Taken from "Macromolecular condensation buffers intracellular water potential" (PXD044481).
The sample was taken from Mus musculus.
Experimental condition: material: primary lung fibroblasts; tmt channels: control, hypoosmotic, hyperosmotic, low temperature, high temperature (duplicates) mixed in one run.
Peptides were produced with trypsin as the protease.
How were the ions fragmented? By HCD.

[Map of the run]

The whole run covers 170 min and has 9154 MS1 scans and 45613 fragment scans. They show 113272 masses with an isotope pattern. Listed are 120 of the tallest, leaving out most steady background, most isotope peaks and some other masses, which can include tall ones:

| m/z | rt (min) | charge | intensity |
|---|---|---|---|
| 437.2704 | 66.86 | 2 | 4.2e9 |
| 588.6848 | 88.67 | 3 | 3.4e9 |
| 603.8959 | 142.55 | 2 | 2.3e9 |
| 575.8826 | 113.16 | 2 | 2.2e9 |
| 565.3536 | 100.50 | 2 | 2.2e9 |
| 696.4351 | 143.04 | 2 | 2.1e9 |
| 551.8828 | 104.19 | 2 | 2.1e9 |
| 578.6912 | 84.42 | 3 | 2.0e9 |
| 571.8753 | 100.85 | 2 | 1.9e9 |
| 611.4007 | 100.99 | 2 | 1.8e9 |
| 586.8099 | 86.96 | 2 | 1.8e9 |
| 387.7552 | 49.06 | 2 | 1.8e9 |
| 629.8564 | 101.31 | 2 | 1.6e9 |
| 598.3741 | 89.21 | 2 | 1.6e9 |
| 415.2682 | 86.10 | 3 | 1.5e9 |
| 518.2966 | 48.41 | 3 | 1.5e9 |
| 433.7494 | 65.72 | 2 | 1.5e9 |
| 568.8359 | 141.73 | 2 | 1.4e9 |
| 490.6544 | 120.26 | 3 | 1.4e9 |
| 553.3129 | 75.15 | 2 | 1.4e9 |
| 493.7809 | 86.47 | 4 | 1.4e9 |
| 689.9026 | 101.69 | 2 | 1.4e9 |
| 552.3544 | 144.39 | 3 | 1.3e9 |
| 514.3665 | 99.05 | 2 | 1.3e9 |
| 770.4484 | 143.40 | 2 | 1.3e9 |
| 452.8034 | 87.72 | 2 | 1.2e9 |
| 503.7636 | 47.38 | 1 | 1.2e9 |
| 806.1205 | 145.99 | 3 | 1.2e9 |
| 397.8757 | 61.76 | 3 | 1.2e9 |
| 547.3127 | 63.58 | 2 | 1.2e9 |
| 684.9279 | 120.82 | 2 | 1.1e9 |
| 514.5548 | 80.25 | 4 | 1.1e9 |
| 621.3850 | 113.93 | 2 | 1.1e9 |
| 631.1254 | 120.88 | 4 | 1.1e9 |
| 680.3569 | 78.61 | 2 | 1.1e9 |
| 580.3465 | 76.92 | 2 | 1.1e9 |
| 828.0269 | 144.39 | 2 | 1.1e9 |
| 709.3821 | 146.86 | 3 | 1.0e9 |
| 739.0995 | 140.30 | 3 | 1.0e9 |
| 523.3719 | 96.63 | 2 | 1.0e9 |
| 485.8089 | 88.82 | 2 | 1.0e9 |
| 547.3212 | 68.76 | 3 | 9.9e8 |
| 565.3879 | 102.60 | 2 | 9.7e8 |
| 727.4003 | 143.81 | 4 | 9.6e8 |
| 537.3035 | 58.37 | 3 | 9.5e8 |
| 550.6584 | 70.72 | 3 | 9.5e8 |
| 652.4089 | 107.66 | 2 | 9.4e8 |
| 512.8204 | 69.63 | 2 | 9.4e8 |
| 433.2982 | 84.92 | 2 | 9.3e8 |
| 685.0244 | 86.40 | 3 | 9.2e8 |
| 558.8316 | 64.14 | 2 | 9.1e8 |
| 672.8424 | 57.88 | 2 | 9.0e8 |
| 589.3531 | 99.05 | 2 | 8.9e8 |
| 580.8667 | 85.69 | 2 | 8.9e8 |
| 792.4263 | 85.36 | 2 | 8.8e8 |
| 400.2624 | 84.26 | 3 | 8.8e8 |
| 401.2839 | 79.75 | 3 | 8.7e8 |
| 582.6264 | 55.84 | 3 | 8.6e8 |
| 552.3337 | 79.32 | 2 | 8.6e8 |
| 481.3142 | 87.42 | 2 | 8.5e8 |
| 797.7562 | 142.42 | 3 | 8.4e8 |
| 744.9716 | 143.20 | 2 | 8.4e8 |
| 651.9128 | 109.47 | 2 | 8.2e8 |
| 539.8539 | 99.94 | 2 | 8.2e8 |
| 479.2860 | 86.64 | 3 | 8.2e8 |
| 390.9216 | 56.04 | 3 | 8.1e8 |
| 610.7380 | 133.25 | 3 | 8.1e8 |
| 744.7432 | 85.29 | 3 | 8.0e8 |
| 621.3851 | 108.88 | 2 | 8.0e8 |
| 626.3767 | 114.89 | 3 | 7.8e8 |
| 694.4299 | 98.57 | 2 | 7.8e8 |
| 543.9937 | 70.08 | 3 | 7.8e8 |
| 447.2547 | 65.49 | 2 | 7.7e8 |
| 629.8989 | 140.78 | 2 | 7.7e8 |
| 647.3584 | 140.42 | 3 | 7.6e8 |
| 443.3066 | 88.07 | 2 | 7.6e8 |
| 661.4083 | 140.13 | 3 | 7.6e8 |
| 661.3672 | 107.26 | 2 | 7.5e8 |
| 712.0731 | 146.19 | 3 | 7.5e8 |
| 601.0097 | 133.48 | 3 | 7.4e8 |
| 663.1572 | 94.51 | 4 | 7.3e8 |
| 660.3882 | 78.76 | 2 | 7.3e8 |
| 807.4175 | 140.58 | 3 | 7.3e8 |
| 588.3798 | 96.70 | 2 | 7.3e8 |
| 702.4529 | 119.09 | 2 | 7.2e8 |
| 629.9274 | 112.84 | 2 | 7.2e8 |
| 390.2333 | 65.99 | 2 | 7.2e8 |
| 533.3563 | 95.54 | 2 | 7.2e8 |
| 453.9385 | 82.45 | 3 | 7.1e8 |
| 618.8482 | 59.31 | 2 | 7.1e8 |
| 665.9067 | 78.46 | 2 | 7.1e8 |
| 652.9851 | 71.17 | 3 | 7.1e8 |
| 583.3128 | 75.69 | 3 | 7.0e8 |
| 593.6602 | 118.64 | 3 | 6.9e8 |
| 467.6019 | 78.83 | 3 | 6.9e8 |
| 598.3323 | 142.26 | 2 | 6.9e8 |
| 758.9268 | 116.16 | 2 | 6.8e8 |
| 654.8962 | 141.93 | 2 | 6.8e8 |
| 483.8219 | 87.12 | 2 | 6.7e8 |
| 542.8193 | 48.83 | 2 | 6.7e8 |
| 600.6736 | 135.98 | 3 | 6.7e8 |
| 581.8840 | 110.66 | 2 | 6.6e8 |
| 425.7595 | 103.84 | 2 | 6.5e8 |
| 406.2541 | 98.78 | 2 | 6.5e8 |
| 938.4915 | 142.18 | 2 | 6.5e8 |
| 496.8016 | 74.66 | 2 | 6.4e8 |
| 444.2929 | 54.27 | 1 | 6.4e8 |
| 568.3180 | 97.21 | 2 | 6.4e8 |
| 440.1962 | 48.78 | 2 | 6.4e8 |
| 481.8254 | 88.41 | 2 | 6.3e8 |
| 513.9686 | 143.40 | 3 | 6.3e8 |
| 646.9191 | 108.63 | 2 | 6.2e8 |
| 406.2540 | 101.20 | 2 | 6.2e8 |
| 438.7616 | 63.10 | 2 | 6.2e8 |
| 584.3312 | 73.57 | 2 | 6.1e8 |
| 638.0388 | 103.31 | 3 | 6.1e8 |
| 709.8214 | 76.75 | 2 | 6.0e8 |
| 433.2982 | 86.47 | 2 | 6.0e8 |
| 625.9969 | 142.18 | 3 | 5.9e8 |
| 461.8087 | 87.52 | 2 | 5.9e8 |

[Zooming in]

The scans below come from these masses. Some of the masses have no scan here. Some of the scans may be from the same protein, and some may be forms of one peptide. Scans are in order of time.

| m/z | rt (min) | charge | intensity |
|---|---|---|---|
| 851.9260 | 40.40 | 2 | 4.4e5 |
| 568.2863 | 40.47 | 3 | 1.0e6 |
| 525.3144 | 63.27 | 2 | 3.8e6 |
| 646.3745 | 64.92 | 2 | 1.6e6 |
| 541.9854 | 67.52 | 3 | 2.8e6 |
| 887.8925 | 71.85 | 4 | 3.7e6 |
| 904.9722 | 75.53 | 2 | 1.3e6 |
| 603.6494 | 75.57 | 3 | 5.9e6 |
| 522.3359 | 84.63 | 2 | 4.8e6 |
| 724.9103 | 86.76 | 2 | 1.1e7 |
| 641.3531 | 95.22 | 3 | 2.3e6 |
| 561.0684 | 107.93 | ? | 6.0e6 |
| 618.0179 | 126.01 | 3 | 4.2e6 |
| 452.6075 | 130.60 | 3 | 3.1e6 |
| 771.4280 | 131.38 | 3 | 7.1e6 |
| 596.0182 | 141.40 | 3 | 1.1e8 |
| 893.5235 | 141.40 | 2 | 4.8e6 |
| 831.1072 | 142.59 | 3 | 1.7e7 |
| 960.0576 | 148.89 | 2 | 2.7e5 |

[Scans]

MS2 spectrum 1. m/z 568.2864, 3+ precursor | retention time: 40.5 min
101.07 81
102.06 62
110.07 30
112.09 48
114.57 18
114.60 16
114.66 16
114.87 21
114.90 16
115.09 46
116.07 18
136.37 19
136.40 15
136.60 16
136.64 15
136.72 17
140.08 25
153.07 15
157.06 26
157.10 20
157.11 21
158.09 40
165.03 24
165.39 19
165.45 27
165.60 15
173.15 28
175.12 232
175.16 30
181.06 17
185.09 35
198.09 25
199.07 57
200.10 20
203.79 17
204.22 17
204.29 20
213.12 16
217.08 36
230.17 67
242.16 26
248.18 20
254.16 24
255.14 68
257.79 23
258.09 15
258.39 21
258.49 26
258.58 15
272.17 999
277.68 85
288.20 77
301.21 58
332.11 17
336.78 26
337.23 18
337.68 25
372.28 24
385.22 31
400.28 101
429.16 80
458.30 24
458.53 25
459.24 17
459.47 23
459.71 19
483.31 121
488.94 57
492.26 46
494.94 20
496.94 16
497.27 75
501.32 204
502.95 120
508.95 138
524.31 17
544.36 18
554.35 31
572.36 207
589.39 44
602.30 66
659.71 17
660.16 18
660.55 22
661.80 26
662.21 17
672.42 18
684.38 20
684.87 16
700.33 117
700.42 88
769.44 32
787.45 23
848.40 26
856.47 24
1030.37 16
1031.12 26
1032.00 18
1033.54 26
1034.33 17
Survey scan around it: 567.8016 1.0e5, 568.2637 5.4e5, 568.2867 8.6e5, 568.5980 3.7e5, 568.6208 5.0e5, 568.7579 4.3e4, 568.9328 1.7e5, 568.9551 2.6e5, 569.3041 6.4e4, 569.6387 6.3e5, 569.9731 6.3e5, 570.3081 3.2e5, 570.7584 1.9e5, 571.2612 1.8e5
Peptide candidates:
* (tmt)-AVTAQSSEPSEDPR (99%)
Peak assignments:
y1: 175.12
y2: 272.17
y6: 700.33
b1: 301.21
b2: 400.28
b3: 501.32
b4: 572.36
b5: 700.42
b6: 787.45
y1-H2O: 157.11
y1-NH3: 158.09
y2-H2O: 254.16
y2-NH3: 255.14
b3-H2O: 483.31
b4-H2O: 554.35
b6-H2O: 769.44
b7-H2O: 856.47
a2: 372.28
a4: 544.36
a5: 672.42
int PS-CO: 157.10
int PS: 185.09
int SE-H2O: 199.07
int AQ: 200.10
int SE: 217.08
int SED: 332.11
int PSED: 429.16
imm Q: 101.07
imm E: 102.06
imm R-NH3: 112.09
whole tag: 230.17

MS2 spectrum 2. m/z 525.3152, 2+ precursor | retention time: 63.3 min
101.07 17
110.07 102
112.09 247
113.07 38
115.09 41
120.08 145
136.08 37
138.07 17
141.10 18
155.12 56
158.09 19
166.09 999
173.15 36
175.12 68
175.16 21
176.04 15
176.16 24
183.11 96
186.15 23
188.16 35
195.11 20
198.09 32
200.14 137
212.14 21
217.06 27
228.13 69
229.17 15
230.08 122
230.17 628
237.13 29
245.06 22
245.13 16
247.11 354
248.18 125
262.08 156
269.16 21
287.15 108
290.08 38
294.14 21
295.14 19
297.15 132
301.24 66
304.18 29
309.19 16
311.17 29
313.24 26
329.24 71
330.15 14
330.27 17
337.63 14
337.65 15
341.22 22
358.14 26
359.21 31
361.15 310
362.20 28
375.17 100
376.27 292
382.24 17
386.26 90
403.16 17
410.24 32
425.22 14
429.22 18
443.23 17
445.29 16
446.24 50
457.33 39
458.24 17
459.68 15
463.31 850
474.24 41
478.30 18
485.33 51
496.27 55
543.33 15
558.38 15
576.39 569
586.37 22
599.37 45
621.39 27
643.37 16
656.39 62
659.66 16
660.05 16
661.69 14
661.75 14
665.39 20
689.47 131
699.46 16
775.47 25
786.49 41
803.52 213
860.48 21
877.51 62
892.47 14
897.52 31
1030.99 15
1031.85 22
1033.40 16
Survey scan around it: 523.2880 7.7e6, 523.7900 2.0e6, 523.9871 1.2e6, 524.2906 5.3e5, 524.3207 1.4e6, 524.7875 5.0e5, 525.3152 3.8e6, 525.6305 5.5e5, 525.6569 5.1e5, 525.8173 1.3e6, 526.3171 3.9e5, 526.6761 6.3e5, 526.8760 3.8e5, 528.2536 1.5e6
Peptide candidates:
* VM(ox)NLISK(tmt) (99%)
Peak assignments:
y1: 376.27
y2: 463.31
y3: 576.39
y4: 689.47
y5: 803.52
b2: 247.11
b3: 361.15
b4: 474.24
y2-H2O: 445.29
y3-H2O: 558.38
y5-NH3: 786.49
b2-CH4SO: 183.11
b3-CH4SO: 297.15
b4-CH4SO: 410.24
a4: 446.24
int NLI: 341.22
int M(ox)NL: 375.17
whole tag: 230.17

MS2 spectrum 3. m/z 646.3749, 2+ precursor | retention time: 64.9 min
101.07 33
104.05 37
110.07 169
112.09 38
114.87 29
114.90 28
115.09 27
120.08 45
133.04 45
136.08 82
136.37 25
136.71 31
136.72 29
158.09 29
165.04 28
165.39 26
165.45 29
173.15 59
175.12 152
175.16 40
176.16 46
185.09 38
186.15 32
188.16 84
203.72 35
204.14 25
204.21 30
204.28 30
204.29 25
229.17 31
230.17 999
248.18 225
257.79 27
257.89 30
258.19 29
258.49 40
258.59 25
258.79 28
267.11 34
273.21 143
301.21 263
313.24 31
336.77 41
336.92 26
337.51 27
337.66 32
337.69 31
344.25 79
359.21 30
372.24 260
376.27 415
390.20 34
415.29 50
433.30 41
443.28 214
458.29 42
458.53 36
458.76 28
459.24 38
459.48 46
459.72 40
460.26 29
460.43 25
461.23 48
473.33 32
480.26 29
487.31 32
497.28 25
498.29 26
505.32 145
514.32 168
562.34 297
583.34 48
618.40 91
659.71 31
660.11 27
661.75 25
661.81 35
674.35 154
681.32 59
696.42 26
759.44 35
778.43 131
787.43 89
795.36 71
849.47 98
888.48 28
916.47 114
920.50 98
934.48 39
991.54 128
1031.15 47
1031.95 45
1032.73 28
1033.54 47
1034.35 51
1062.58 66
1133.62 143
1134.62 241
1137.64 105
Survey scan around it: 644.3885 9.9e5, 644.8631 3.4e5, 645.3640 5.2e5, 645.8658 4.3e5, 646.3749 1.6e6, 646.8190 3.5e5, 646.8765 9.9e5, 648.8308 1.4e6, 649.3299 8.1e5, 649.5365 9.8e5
Peptide candidates:
* (tmt)-AAAAC(cam)LEK(tmt) (99%)
Peak assignments:
y1: 376.27
y2: 505.32
y3: 618.40
y4: 778.43
y5: 849.47
y6: 920.50
y7: 991.54
b1: 301.21
b2: 372.24
b3: 443.28
b4: 514.32
b5: 674.35
b6: 787.43
b7: 916.47
y2-H2O: 487.31
a1: 273.21
a2: 344.25
a3: 415.29
a6: 759.44
a7: 888.48
imm C(cam): 133.04
whole tag: 230.17

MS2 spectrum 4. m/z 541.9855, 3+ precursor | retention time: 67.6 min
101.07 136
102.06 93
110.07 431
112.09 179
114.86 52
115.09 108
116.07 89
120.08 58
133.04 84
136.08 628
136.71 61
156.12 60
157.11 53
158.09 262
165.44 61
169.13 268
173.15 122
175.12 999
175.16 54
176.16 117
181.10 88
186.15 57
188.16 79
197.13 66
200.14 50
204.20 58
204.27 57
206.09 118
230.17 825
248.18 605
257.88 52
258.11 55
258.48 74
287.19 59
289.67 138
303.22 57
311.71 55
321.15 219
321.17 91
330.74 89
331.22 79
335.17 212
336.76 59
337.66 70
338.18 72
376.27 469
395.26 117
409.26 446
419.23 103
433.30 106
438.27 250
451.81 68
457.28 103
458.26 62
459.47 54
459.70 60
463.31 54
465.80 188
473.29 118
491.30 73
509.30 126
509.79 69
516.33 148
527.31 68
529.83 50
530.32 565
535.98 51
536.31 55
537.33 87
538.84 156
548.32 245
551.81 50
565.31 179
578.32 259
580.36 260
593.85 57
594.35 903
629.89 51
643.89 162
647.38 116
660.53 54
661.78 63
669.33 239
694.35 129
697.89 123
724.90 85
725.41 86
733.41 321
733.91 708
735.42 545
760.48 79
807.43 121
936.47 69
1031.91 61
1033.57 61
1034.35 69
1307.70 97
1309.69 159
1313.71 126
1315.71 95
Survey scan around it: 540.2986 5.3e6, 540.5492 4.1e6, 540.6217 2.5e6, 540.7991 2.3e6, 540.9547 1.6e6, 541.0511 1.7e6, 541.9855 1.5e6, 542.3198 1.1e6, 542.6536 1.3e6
Peptide candidates:
* (tmt)-TK(tmt)EIEQVYR (99%)
Peak assignments:
y1: 175.12
y2: 338.18
y4: 565.31
y5: 694.35
y6: 807.43
y7: 936.47
b1: 331.22
b3^2+: 409.26
b4^2+: 465.80
b5^2+: 530.32
b6^2+: 594.35
b7^2+: 643.89
y1-H2O: 157.11
y1-NH3: 158.09
y2-NH3: 321.15
a1: 303.22
p-H2O^3+: 535.98
p-NH3^3+: 536.31
imm Q: 101.07
imm E: 102.06
imm R-NH3: 112.09
imm Y: 136.08
whole tag: 230.17

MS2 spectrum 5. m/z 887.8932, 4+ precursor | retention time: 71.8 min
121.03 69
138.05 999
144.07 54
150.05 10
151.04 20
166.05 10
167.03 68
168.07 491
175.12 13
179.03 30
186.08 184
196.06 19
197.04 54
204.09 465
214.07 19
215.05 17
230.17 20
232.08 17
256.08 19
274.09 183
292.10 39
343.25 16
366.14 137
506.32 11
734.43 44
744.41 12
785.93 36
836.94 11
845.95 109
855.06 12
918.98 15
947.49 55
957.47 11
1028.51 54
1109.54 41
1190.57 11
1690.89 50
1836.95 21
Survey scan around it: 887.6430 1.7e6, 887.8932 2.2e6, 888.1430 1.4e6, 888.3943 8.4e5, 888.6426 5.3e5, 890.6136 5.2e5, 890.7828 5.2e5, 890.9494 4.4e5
Peptide candidates:
* (tmt)-LYLDHNN(HexNAc4Hex5Fuc1NeuAc1)LTR selected as M+1 (90%)
Peak assignments:
y1: 175.12
b1: 343.25
b2: 506.32
b4: 734.43
HexNAc fragment: 138.05
HexNAc fragment: 144.07
HexNAc-2H2O: 168.07
HexNAc-H2O: 186.08
HexNAc: 204.09
NeuAc-H2O: 274.09
NeuAc: 292.10
HexHexNAc: 366.14
Y0^2+: 744.41
Y1^2+: 845.95
Y1+Fuc^2+: 918.98
Y2^2+: 947.49
Y3^2+: 1028.51
Y4^2+: 1109.54
Y5^2+: 1190.57
Y1: 1690.89
Y1+Fuc: 1836.95
whole tag: 230.17

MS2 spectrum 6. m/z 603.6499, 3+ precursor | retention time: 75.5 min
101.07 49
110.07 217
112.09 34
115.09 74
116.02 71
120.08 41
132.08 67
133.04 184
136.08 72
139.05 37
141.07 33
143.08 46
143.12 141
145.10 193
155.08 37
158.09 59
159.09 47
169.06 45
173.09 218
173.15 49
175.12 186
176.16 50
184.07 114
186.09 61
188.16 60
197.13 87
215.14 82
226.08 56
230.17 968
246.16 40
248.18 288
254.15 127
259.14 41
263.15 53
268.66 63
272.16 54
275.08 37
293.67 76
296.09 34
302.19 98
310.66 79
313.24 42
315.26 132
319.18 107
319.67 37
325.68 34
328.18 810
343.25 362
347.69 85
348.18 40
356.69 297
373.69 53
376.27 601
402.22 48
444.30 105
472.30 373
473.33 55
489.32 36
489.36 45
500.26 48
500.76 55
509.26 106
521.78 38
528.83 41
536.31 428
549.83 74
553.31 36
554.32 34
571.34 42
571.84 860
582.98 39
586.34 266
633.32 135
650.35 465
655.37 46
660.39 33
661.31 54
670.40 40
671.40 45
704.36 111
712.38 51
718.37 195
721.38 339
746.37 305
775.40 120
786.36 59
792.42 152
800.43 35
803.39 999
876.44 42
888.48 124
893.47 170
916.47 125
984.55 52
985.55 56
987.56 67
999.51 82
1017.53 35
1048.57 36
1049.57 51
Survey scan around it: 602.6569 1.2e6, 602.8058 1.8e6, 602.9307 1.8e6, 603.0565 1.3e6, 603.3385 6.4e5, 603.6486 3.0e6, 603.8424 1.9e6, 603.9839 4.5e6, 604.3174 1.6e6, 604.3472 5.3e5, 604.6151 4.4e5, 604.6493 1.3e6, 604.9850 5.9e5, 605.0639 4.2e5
Peptide candidates:
* (tmt)-LENC(cam)GITAANC(cam)K(tmt) (99%)
Peak assignments:
y1: 376.27
y2: 536.31
y2^2+: 268.66
y3: 650.35
y3^2+: 325.68
y4: 721.38
y5: 792.42
y6: 893.47
b1: 343.25
b2: 472.30
b3: 586.34
b4: 746.37
b5: 803.39
b6: 916.47
b7: 1017.53
y3-NH3: 633.32
y4-NH3: 704.36
y5-NH3: 775.40
y6-NH3: 876.44
b5-NH3: 786.36
b7-H2O: 999.51
a1: 315.26
a2: 444.30
a4: 718.37
a6: 888.48
int AA-CO: 115.09
int AA: 143.08
int TA-CO: 145.10
int TA-H2O: 155.08
int AN-CO: 158.09
int TA: 173.09
int AN: 186.09
int IT-H2O: 197.13
int IT: 215.14
int GIT-H2O: 254.15
int GIT: 272.16
int NC(cam): 275.08
imm C(cam): 133.04
whole tag: 230.17

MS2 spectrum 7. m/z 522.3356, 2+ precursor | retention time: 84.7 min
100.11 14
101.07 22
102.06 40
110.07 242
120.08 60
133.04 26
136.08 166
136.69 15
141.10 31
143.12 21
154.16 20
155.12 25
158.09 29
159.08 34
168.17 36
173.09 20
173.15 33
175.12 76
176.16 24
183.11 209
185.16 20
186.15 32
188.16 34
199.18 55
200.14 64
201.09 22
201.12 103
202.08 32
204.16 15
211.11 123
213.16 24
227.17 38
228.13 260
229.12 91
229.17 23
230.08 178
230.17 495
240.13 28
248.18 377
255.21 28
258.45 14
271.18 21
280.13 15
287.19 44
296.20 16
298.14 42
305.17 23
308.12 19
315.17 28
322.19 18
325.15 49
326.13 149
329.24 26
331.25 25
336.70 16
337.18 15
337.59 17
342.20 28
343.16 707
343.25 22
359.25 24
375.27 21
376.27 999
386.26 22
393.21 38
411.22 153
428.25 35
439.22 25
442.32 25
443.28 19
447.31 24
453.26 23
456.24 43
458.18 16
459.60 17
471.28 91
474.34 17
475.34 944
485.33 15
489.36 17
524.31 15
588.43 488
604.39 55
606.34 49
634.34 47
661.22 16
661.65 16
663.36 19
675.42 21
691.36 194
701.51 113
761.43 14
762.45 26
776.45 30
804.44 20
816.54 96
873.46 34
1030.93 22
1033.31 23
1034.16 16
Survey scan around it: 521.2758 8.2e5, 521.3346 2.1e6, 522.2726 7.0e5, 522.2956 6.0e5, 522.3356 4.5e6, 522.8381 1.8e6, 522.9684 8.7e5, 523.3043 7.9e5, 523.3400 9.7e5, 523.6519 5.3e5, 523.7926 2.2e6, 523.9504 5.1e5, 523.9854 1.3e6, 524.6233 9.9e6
Peptide candidates:
* LNDLLVK(tmt) (50%)
* INDLLVK(tmt) (50%)
These differ only by I and L, which have the same mass.
Peak assignments (top candidate):
y1: 376.27
y2: 475.34
y3: 588.43
y4: 701.51
y5: 816.54
b2: 228.13
b3: 343.16
b4: 456.24
y1-NH3: 359.25
b2-NH3: 211.11
b3-H2O: 325.15
b3-NH3: 326.13
b4-NH3: 439.22
a2: 200.14
a3: 315.17
a4: 428.25
int LV-CO: 185.16
int LL-CO: 199.18
int DL-CO: 201.12
int ND-CO: 202.08
int LV: 213.16
int LL: 227.17
int DL: 229.12
int ND: 230.08
int DLL: 342.20
whole tag: 230.17

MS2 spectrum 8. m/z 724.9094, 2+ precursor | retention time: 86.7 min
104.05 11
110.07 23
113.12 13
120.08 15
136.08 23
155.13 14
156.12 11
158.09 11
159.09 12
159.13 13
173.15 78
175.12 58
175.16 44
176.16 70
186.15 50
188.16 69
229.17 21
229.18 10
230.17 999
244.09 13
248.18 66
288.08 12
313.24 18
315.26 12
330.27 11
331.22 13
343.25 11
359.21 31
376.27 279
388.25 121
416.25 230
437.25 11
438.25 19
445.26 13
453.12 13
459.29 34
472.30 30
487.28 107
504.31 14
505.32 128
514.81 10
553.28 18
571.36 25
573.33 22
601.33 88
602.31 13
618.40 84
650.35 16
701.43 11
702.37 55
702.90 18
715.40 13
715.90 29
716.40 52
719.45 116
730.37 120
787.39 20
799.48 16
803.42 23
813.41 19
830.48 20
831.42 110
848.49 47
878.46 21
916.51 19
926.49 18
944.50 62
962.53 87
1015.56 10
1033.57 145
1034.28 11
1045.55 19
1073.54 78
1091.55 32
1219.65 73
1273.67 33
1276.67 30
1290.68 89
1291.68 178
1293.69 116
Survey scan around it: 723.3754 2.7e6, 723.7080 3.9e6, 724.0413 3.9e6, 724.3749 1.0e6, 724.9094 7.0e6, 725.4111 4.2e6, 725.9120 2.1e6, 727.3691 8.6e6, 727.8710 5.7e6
Peptide candidates:
* (tmt)-WANETLEK(tmt) (99%)
Peak assignments:
y1: 376.27
y2: 505.32
y3: 618.40
y4: 719.45
y5: 848.49
y6: 962.53
y7: 1033.57
b1: 416.25
b2: 487.28
b3: 601.33
b4: 730.37
b5: 831.42
b6: 944.50
b7: 1073.54
y4-H2O: 701.43
y5-H2O: 830.48
y7-H2O: 1015.56
b5-H2O: 813.41
b6-H2O: 926.49
a1: 388.25
a2: 459.29
a3: 573.33
a4: 702.37
a5: 803.42
a6: 916.51
a7: 1045.55
p-H2O^2+: 715.90
p-NH3^2+: 716.40
int NE: 244.09
imm W: 159.09
whole tag: 230.17

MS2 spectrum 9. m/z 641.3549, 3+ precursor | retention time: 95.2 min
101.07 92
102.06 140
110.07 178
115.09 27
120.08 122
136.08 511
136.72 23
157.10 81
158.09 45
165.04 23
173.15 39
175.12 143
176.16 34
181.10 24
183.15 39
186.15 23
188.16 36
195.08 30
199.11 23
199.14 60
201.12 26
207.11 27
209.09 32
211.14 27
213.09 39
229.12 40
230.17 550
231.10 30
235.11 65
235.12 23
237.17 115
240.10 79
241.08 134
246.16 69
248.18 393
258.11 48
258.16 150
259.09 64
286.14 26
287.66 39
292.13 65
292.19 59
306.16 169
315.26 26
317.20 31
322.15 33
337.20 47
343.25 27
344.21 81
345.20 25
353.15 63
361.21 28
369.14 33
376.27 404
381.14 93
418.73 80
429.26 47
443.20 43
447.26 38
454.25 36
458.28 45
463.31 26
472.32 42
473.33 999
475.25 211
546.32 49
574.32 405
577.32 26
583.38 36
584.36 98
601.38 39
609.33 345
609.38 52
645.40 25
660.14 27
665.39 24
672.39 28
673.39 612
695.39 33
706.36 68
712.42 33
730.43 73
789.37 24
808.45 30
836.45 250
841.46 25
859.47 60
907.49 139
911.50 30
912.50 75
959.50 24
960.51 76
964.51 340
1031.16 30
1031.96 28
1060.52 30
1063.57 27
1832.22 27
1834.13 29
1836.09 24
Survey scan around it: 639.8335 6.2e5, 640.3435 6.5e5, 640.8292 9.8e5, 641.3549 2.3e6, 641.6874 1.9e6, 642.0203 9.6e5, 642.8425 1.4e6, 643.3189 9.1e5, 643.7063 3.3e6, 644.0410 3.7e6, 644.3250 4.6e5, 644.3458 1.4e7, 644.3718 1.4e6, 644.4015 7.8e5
Peptide candidates:
* (tmt)-NMVVYAGVEEQPK(tmt) (99%)
Peak assignments:
y1: 376.27
y2: 473.33
y2^2+: 237.17
y3: 601.38
y4: 730.43
y5: 859.47
b1: 344.21
b2: 475.25
b3: 574.32
b4: 673.39
b5: 836.45
b6: 907.49
b7: 964.51
y3-H2O: 583.38
y3-NH3: 584.36
y4-H2O: 712.42
y5-H2O: 841.46
a2: 447.26
a3: 546.32
a4: 645.40
a5: 808.45
int GV: 157.10
int VV: 199.14
int VE-CO: 201.12
int YA-CO: 207.11
int VE: 229.12
int EE-CO: 231.10
int YA: 235.11
int EQ-H2O: 240.10
int EE-H2O: 241.08
int EQ: 258.11
int EE: 259.09
int GVE: 286.14
int YAG: 292.13
imm Q: 101.07
imm E: 102.06
imm Y: 136.08
whole tag: 230.17

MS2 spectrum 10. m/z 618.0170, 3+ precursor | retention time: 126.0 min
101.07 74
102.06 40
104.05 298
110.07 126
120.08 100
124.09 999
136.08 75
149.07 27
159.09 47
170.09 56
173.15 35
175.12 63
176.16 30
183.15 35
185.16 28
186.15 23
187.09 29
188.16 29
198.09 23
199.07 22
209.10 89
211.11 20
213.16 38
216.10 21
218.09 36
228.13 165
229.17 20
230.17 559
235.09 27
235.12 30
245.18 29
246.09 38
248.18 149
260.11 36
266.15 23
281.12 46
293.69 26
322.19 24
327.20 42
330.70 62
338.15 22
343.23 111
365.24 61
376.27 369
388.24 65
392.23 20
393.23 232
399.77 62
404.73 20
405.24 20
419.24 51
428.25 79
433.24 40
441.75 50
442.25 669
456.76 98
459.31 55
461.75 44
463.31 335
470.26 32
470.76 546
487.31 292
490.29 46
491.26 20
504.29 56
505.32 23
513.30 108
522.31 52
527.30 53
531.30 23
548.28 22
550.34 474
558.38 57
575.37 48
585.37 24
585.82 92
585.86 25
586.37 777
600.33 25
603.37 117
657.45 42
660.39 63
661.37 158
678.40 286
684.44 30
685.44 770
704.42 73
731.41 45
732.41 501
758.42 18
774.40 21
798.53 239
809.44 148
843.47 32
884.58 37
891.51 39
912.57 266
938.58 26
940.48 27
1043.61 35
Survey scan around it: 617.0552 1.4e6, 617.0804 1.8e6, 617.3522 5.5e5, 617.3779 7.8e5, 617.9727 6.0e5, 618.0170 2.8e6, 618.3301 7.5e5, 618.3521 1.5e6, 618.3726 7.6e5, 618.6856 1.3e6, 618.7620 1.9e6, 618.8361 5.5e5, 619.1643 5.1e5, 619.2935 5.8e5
Peptide candidates:
* (tmt)-GTVVVLNMMQSSK(tmt) (99%)
Peak assignments:
y1: 376.27
y2: 463.31
y3: 550.34
y4: 678.40
y5: 809.44
y6: 940.48
b2: 388.24
b3: 487.31
b4: 586.37
b5: 685.44
b6: 798.53
b7: 912.57
b8: 1043.61
y4-H2O: 660.39
y4-NH3: 661.37
y4-H2O^2+: 330.70
a3: 459.31
a4: 558.38
a5: 657.45
a7: 884.58
int VLN: 327.20
imm Q: 101.07
imm M: 104.05
whole tag: 230.17

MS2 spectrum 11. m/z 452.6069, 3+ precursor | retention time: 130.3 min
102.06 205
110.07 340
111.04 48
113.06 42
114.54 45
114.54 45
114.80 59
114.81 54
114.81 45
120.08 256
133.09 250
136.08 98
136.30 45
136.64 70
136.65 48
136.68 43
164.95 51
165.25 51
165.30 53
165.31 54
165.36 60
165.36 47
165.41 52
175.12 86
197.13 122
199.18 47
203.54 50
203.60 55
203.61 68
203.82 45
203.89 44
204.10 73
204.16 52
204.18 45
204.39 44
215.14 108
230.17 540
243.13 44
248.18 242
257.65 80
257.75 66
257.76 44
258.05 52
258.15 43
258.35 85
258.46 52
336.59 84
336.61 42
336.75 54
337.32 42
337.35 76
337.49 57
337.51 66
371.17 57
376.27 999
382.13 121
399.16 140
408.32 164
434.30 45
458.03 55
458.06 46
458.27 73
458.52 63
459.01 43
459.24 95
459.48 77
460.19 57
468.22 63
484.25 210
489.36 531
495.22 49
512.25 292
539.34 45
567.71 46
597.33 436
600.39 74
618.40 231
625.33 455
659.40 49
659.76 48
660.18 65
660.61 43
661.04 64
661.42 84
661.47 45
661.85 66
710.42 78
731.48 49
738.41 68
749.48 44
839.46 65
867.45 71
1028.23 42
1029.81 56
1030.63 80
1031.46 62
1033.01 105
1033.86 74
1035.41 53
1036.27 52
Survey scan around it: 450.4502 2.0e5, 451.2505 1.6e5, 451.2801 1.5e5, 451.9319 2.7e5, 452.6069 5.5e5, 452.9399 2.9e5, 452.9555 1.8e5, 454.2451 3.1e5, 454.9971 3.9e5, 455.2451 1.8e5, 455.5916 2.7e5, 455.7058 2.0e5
Peptide candidates:
* (tmt)-FTM(ox)IEIK(tmt) (75%)
* none of these (25%)
Peak assignments:
y1: 376.27
y2: 489.36
y3: 618.40
y4: 731.48
b3: 625.33
b4: 738.41
b5: 867.45
y3-H2O: 600.39
a3: 597.33
imm E: 102.06
imm F: 120.08
whole tag: 230.17

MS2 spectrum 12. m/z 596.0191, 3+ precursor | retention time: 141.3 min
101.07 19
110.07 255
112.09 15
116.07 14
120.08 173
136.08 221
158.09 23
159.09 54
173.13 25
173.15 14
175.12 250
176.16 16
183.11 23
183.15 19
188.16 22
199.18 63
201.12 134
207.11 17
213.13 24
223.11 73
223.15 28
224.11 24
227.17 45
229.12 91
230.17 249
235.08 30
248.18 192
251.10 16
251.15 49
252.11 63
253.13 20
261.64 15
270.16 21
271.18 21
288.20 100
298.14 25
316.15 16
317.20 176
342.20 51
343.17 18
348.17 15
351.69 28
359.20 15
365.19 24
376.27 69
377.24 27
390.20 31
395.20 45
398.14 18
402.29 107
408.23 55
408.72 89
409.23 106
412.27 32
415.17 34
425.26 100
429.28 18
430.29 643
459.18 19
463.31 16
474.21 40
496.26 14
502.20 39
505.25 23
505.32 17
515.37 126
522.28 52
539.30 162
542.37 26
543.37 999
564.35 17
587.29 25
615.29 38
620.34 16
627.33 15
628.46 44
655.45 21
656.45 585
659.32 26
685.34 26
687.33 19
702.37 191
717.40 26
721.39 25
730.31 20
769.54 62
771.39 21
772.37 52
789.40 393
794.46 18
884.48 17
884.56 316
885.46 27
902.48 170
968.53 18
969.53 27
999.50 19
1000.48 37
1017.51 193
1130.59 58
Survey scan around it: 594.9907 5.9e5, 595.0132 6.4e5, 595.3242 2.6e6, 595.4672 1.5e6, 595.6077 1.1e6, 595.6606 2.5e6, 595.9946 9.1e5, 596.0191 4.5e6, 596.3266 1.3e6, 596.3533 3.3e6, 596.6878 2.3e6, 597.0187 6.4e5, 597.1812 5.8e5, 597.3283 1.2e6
Peptide candidates:
* (tmt)-SLILLDLSYNHLR (99%)
Peak assignments:
y1: 175.12
y2: 288.20
y3: 425.26
y3^2+: 213.13
y4: 539.30
y4^2+: 270.16
y5: 702.37
y5^2+: 351.69
y6: 789.40
y6^2+: 395.20
y7: 902.48
y8: 1017.51
y9: 1130.59
b1: 317.20
b2: 430.29
b3: 543.37
b4: 656.45
b5: 769.54
b6: 884.56
y1-NH3: 158.09
y2-NH3: 271.18
y3-NH3: 408.23
y4-NH3: 522.28
y4-NH3^2+: 261.64
y5-NH3: 685.34
y5-NH3^2+: 343.17
y6-H2O: 771.39
y6-NH3: 772.37
y7-H2O: 884.48
y7-NH3: 885.46
y8-H2O: 999.50
y8-NH3: 1000.48
b2-H2O: 412.27
a2: 402.29
a3: 515.37
a4: 628.46
int LS-CO: 173.13
int LS-H2O: 183.11
int LI-CO: 199.18
int LS: 201.12
int SY-CO: 223.11
int HL-CO: 223.15
int NH-CO: 224.11
int LI: 227.17
int LD: 229.12
int SY: 251.10
int HL: 251.15
int NH: 252.11
int DLS-H2O: 298.14
int DLS: 316.15
int LLD: 342.20
int NHL: 365.19
int YNH: 415.17
int SYNH: 502.20
imm H: 110.07
imm R-NH3: 112.09
imm Y: 136.08
whole tag: 230.17

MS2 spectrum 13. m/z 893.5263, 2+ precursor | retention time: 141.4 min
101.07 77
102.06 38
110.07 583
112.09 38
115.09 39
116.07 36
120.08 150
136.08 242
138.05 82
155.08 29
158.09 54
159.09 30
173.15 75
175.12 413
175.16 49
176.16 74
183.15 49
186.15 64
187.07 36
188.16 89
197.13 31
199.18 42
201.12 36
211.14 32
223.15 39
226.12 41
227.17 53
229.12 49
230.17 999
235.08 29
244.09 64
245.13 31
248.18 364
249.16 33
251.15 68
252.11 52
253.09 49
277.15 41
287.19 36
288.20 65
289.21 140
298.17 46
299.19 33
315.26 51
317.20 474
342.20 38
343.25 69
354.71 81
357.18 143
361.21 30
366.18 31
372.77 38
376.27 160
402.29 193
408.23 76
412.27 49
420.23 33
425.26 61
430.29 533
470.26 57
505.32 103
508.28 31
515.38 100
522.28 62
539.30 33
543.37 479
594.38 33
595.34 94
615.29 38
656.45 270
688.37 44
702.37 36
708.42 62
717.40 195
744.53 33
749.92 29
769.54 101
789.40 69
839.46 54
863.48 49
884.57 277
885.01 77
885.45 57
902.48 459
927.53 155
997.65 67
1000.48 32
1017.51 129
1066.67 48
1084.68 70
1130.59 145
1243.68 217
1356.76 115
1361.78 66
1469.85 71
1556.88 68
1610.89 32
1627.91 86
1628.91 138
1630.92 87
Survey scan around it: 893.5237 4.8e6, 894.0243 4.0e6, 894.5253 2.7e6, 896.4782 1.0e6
Same neutral mass as scan 12, at another charge and at about the same time. The peaks in common include that scan's y2, y3, y4, y5, y6, y7, y8 and y9.
Peptide candidates:
* (tmt)-SLILLDLSYNHLR (99%)
Peak assignments:
y1: 175.12
y2: 288.20
y3: 425.26
y4: 539.30
y5: 702.37
y6: 789.40
y7: 902.48
y8: 1017.51
y9: 1130.59
y10: 1243.68
y11: 1356.76
y12: 1469.85
b1: 317.20
b2: 430.29
b3: 543.37
b4: 656.45
b5: 769.54
b6: 884.57
b7: 997.65
b8: 1084.68
b10: 1361.78
b11^2+: 749.92
y1-NH3: 158.09
y3-NH3: 408.23
y4-NH3: 522.28
y7-NH3: 885.45
y8-NH3: 1000.48
b2-H2O: 412.27
b8-H2O: 1066.67
a1: 289.21
a2: 402.29
a3: 515.38
p-NH3^2+: 885.01
int LI-CO: 199.18
int LS: 201.12
int HL-CO: 223.15
int LI: 227.17
int LD: 229.12
int HL: 251.15
int NH: 252.11
int LLD: 342.20
imm H: 110.07
imm R-NH3: 112.09
imm Y: 136.08
whole tag: 230.17

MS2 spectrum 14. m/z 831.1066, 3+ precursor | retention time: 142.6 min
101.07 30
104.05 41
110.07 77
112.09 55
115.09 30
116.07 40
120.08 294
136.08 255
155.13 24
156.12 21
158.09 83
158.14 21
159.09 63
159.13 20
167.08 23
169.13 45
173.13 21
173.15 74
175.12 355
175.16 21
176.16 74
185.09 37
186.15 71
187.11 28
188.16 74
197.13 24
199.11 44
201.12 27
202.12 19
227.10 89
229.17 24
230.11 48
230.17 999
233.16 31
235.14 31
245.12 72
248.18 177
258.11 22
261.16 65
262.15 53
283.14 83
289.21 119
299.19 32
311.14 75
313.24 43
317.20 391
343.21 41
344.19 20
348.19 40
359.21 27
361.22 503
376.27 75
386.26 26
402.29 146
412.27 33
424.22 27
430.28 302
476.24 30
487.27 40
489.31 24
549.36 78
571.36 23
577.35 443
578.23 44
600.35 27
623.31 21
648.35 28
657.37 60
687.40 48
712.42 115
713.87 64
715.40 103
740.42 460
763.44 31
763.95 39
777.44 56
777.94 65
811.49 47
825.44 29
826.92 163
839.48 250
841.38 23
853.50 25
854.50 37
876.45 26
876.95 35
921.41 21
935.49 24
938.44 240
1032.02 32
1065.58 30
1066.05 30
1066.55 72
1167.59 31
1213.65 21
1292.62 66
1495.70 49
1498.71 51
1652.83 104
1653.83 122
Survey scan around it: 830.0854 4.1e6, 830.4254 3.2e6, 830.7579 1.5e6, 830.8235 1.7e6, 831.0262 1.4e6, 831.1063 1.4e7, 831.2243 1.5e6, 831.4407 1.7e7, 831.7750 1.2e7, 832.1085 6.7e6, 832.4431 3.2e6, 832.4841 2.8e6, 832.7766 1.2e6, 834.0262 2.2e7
Peptide candidates:
* (tmt)-SIFYVPEMK(tmt)PSMFDVSR (99%)
Peak assignments:
y1: 175.12
y2: 262.15
y3: 361.22
y4: 476.24
y5: 623.31
y7: 841.38
y8: 938.44
y9^2+: 648.35
y10^2+: 713.87
y12: 1652.83
y12^2+: 826.92
y13^2+: 876.45
b1: 317.20
b2: 430.28
b3: 577.35
b4: 740.42
b5: 839.48
b7: 1065.58
b9^2+: 777.44
b14^2+: 1066.05
y1-NH3: 158.09
y2-NH3: 245.12
y3-H2O: 343.21
y3-NH3: 344.19
y4-NH3^2+: 230.11
y8-NH3: 921.41
b2-H2O: 412.27
a1: 289.21
a2: 402.29
a3: 549.36
a4: 712.42
a5: 811.49
p-NH3^3+: 825.44
int PS-H2O: 167.08
int VP-CO: 169.13
int PS: 185.09
int VS: 187.11
int VP: 197.13
int PE-CO: 199.11
int PE: 227.10
int IF-CO: 233.16
int IF: 261.16
int FY-CO: 283.14
int FY: 311.14
int IFY: 424.22
int MK(tmt): 489.31
int PSMFD: 578.23
int PEMK(tmt): 715.40
imm M: 104.05
imm R-NH3: 112.09
imm F: 120.08
imm Y: 136.08
whole tag: 230.17
b9^2+ M+1: 777.94
y13^2+ M+1: 876.95
b14^2+ M+1: 1066.55
y12 M+1: 1653.83

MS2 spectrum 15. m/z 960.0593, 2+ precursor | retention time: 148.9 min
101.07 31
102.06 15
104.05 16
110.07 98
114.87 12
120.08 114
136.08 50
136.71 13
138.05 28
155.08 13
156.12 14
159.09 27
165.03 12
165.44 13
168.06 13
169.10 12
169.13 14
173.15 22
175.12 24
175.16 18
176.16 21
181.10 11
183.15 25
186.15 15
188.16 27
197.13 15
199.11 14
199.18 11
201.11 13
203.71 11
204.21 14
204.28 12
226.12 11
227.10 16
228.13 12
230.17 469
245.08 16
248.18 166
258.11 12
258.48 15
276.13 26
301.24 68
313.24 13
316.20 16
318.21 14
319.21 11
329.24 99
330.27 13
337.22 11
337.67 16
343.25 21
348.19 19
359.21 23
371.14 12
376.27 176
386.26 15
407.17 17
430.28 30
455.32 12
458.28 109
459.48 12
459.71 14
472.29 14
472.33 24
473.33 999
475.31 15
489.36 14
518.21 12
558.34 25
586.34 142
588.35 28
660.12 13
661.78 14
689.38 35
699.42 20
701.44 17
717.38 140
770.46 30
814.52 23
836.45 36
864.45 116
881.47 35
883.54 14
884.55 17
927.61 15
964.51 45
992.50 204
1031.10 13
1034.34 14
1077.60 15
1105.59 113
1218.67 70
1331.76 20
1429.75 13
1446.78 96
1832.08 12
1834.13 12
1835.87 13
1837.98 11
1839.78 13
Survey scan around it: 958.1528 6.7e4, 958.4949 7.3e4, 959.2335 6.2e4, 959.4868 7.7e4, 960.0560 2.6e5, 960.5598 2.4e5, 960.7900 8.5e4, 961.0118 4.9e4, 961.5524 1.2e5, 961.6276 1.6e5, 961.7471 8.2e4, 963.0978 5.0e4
Peptide candidates:
* (tmt)-VEQMFQILLDPK(tmt) (99%)
Peak assignments:
y1: 376.27
y2: 473.33
y3: 588.35
y4: 701.44
y5: 814.52
y6: 927.61
b1: 329.24
b2: 458.28
b3: 586.34
b4: 717.38
b5: 864.45
b6: 992.50
b7: 1105.59
b8: 1218.67
b9: 1331.76
b10: 1446.78
y2-H2O: 455.32
b10-NH3: 1429.75
a1: 301.24
a2: 430.28
a3: 558.34
a4: 689.38
a5: 836.45
a6: 964.51
a7: 1077.60
int EQ: 258.11
int FQ: 276.13
int QMF: 407.17
imm Q: 101.07
imm E: 102.06
imm M: 104.05
imm F: 120.08
whole tag: 230.17

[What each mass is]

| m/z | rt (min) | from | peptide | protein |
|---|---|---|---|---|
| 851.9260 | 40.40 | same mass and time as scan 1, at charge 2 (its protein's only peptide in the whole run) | (tmt)-AVTAQSSEPSEDPR | Itpkb (rests on one peptide) |
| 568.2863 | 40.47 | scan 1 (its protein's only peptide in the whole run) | (tmt)-AVTAQSSEPSEDPR | Itpkb (rests on one peptide) |
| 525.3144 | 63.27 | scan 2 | VM(ox)NLISK(tmt) | St13 |
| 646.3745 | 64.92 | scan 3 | (tmt)-AAAAC(cam)LEK(tmt) | Unc45a |
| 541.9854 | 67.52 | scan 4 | (tmt)-TK(tmt)EIEQVYR | Pphln1 |
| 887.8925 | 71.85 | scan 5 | (tmt)-LYLDHNN(HexNAc4Hex5Fuc1NeuAc1)LTR selected as M+1 | Fmod |
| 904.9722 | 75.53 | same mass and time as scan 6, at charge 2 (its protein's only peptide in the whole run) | (tmt)-LENC(cam)GITAANC(cam)K(tmt) | Rnh1 (rests on one peptide) |
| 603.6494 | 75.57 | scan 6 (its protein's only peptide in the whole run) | (tmt)-LENC(cam)GITAANC(cam)K(tmt) | Rnh1 (rests on one peptide) |
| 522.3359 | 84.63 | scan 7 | LNDLLVK(tmt) (I or L uncertain) | Trap1 (or a close relative) |
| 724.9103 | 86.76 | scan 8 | (tmt)-WANETLEK(tmt) | Pphln1 |
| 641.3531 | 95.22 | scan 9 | (tmt)-NMVVYAGVEEQPK(tmt) | Psme4 |
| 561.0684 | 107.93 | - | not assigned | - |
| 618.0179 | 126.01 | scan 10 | (tmt)-GTVVVLNMMQSSK(tmt) | Unc45a |
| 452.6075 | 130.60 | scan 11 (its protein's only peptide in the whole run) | (tmt)-FTM(ox)IEIK(tmt) (uncertain) | Arhgap24, if the peptide is right (rests on one peptide) |
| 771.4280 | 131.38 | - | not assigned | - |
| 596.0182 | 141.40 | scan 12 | (tmt)-SLILLDLSYNHLR | Fmod |
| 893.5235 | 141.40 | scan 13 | (tmt)-SLILLDLSYNHLR | Fmod |
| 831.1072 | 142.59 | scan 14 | (tmt)-SIFYVPEMK(tmt)PSMFDVSR | Trap1 |
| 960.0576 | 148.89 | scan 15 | (tmt)-VEQMFQILLDPK(tmt) | Unc45a |

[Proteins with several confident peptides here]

- Scans 3, 10 and 15: 3 peptides of Protein unc-45 homolog A (Unc45a, Q99KD5). These scans cover residues 153-164, 882-894 and 923-930 of its 944 residues.
- Scans 4 and 8: 2 peptides of Periphilin-1 (Pphln1, Q8K2H1). These scans cover residues 250-257 and 312-320 of its 381 residues.
- Scans 5, 12 and 13: 2 peptides of Fibromodulin (Fmod, P50608). These scans cover residues 160-169 and 224-236 of its 376 residues.
- Scans 7 and 14: 2 peptides of Heat shock protein 75 kDa, mitochondrial (Trap1, Q9CQN1). These scans cover residues 343-359 and 695-701 of its 706 residues. 1 of the peptides could also come from a close relative.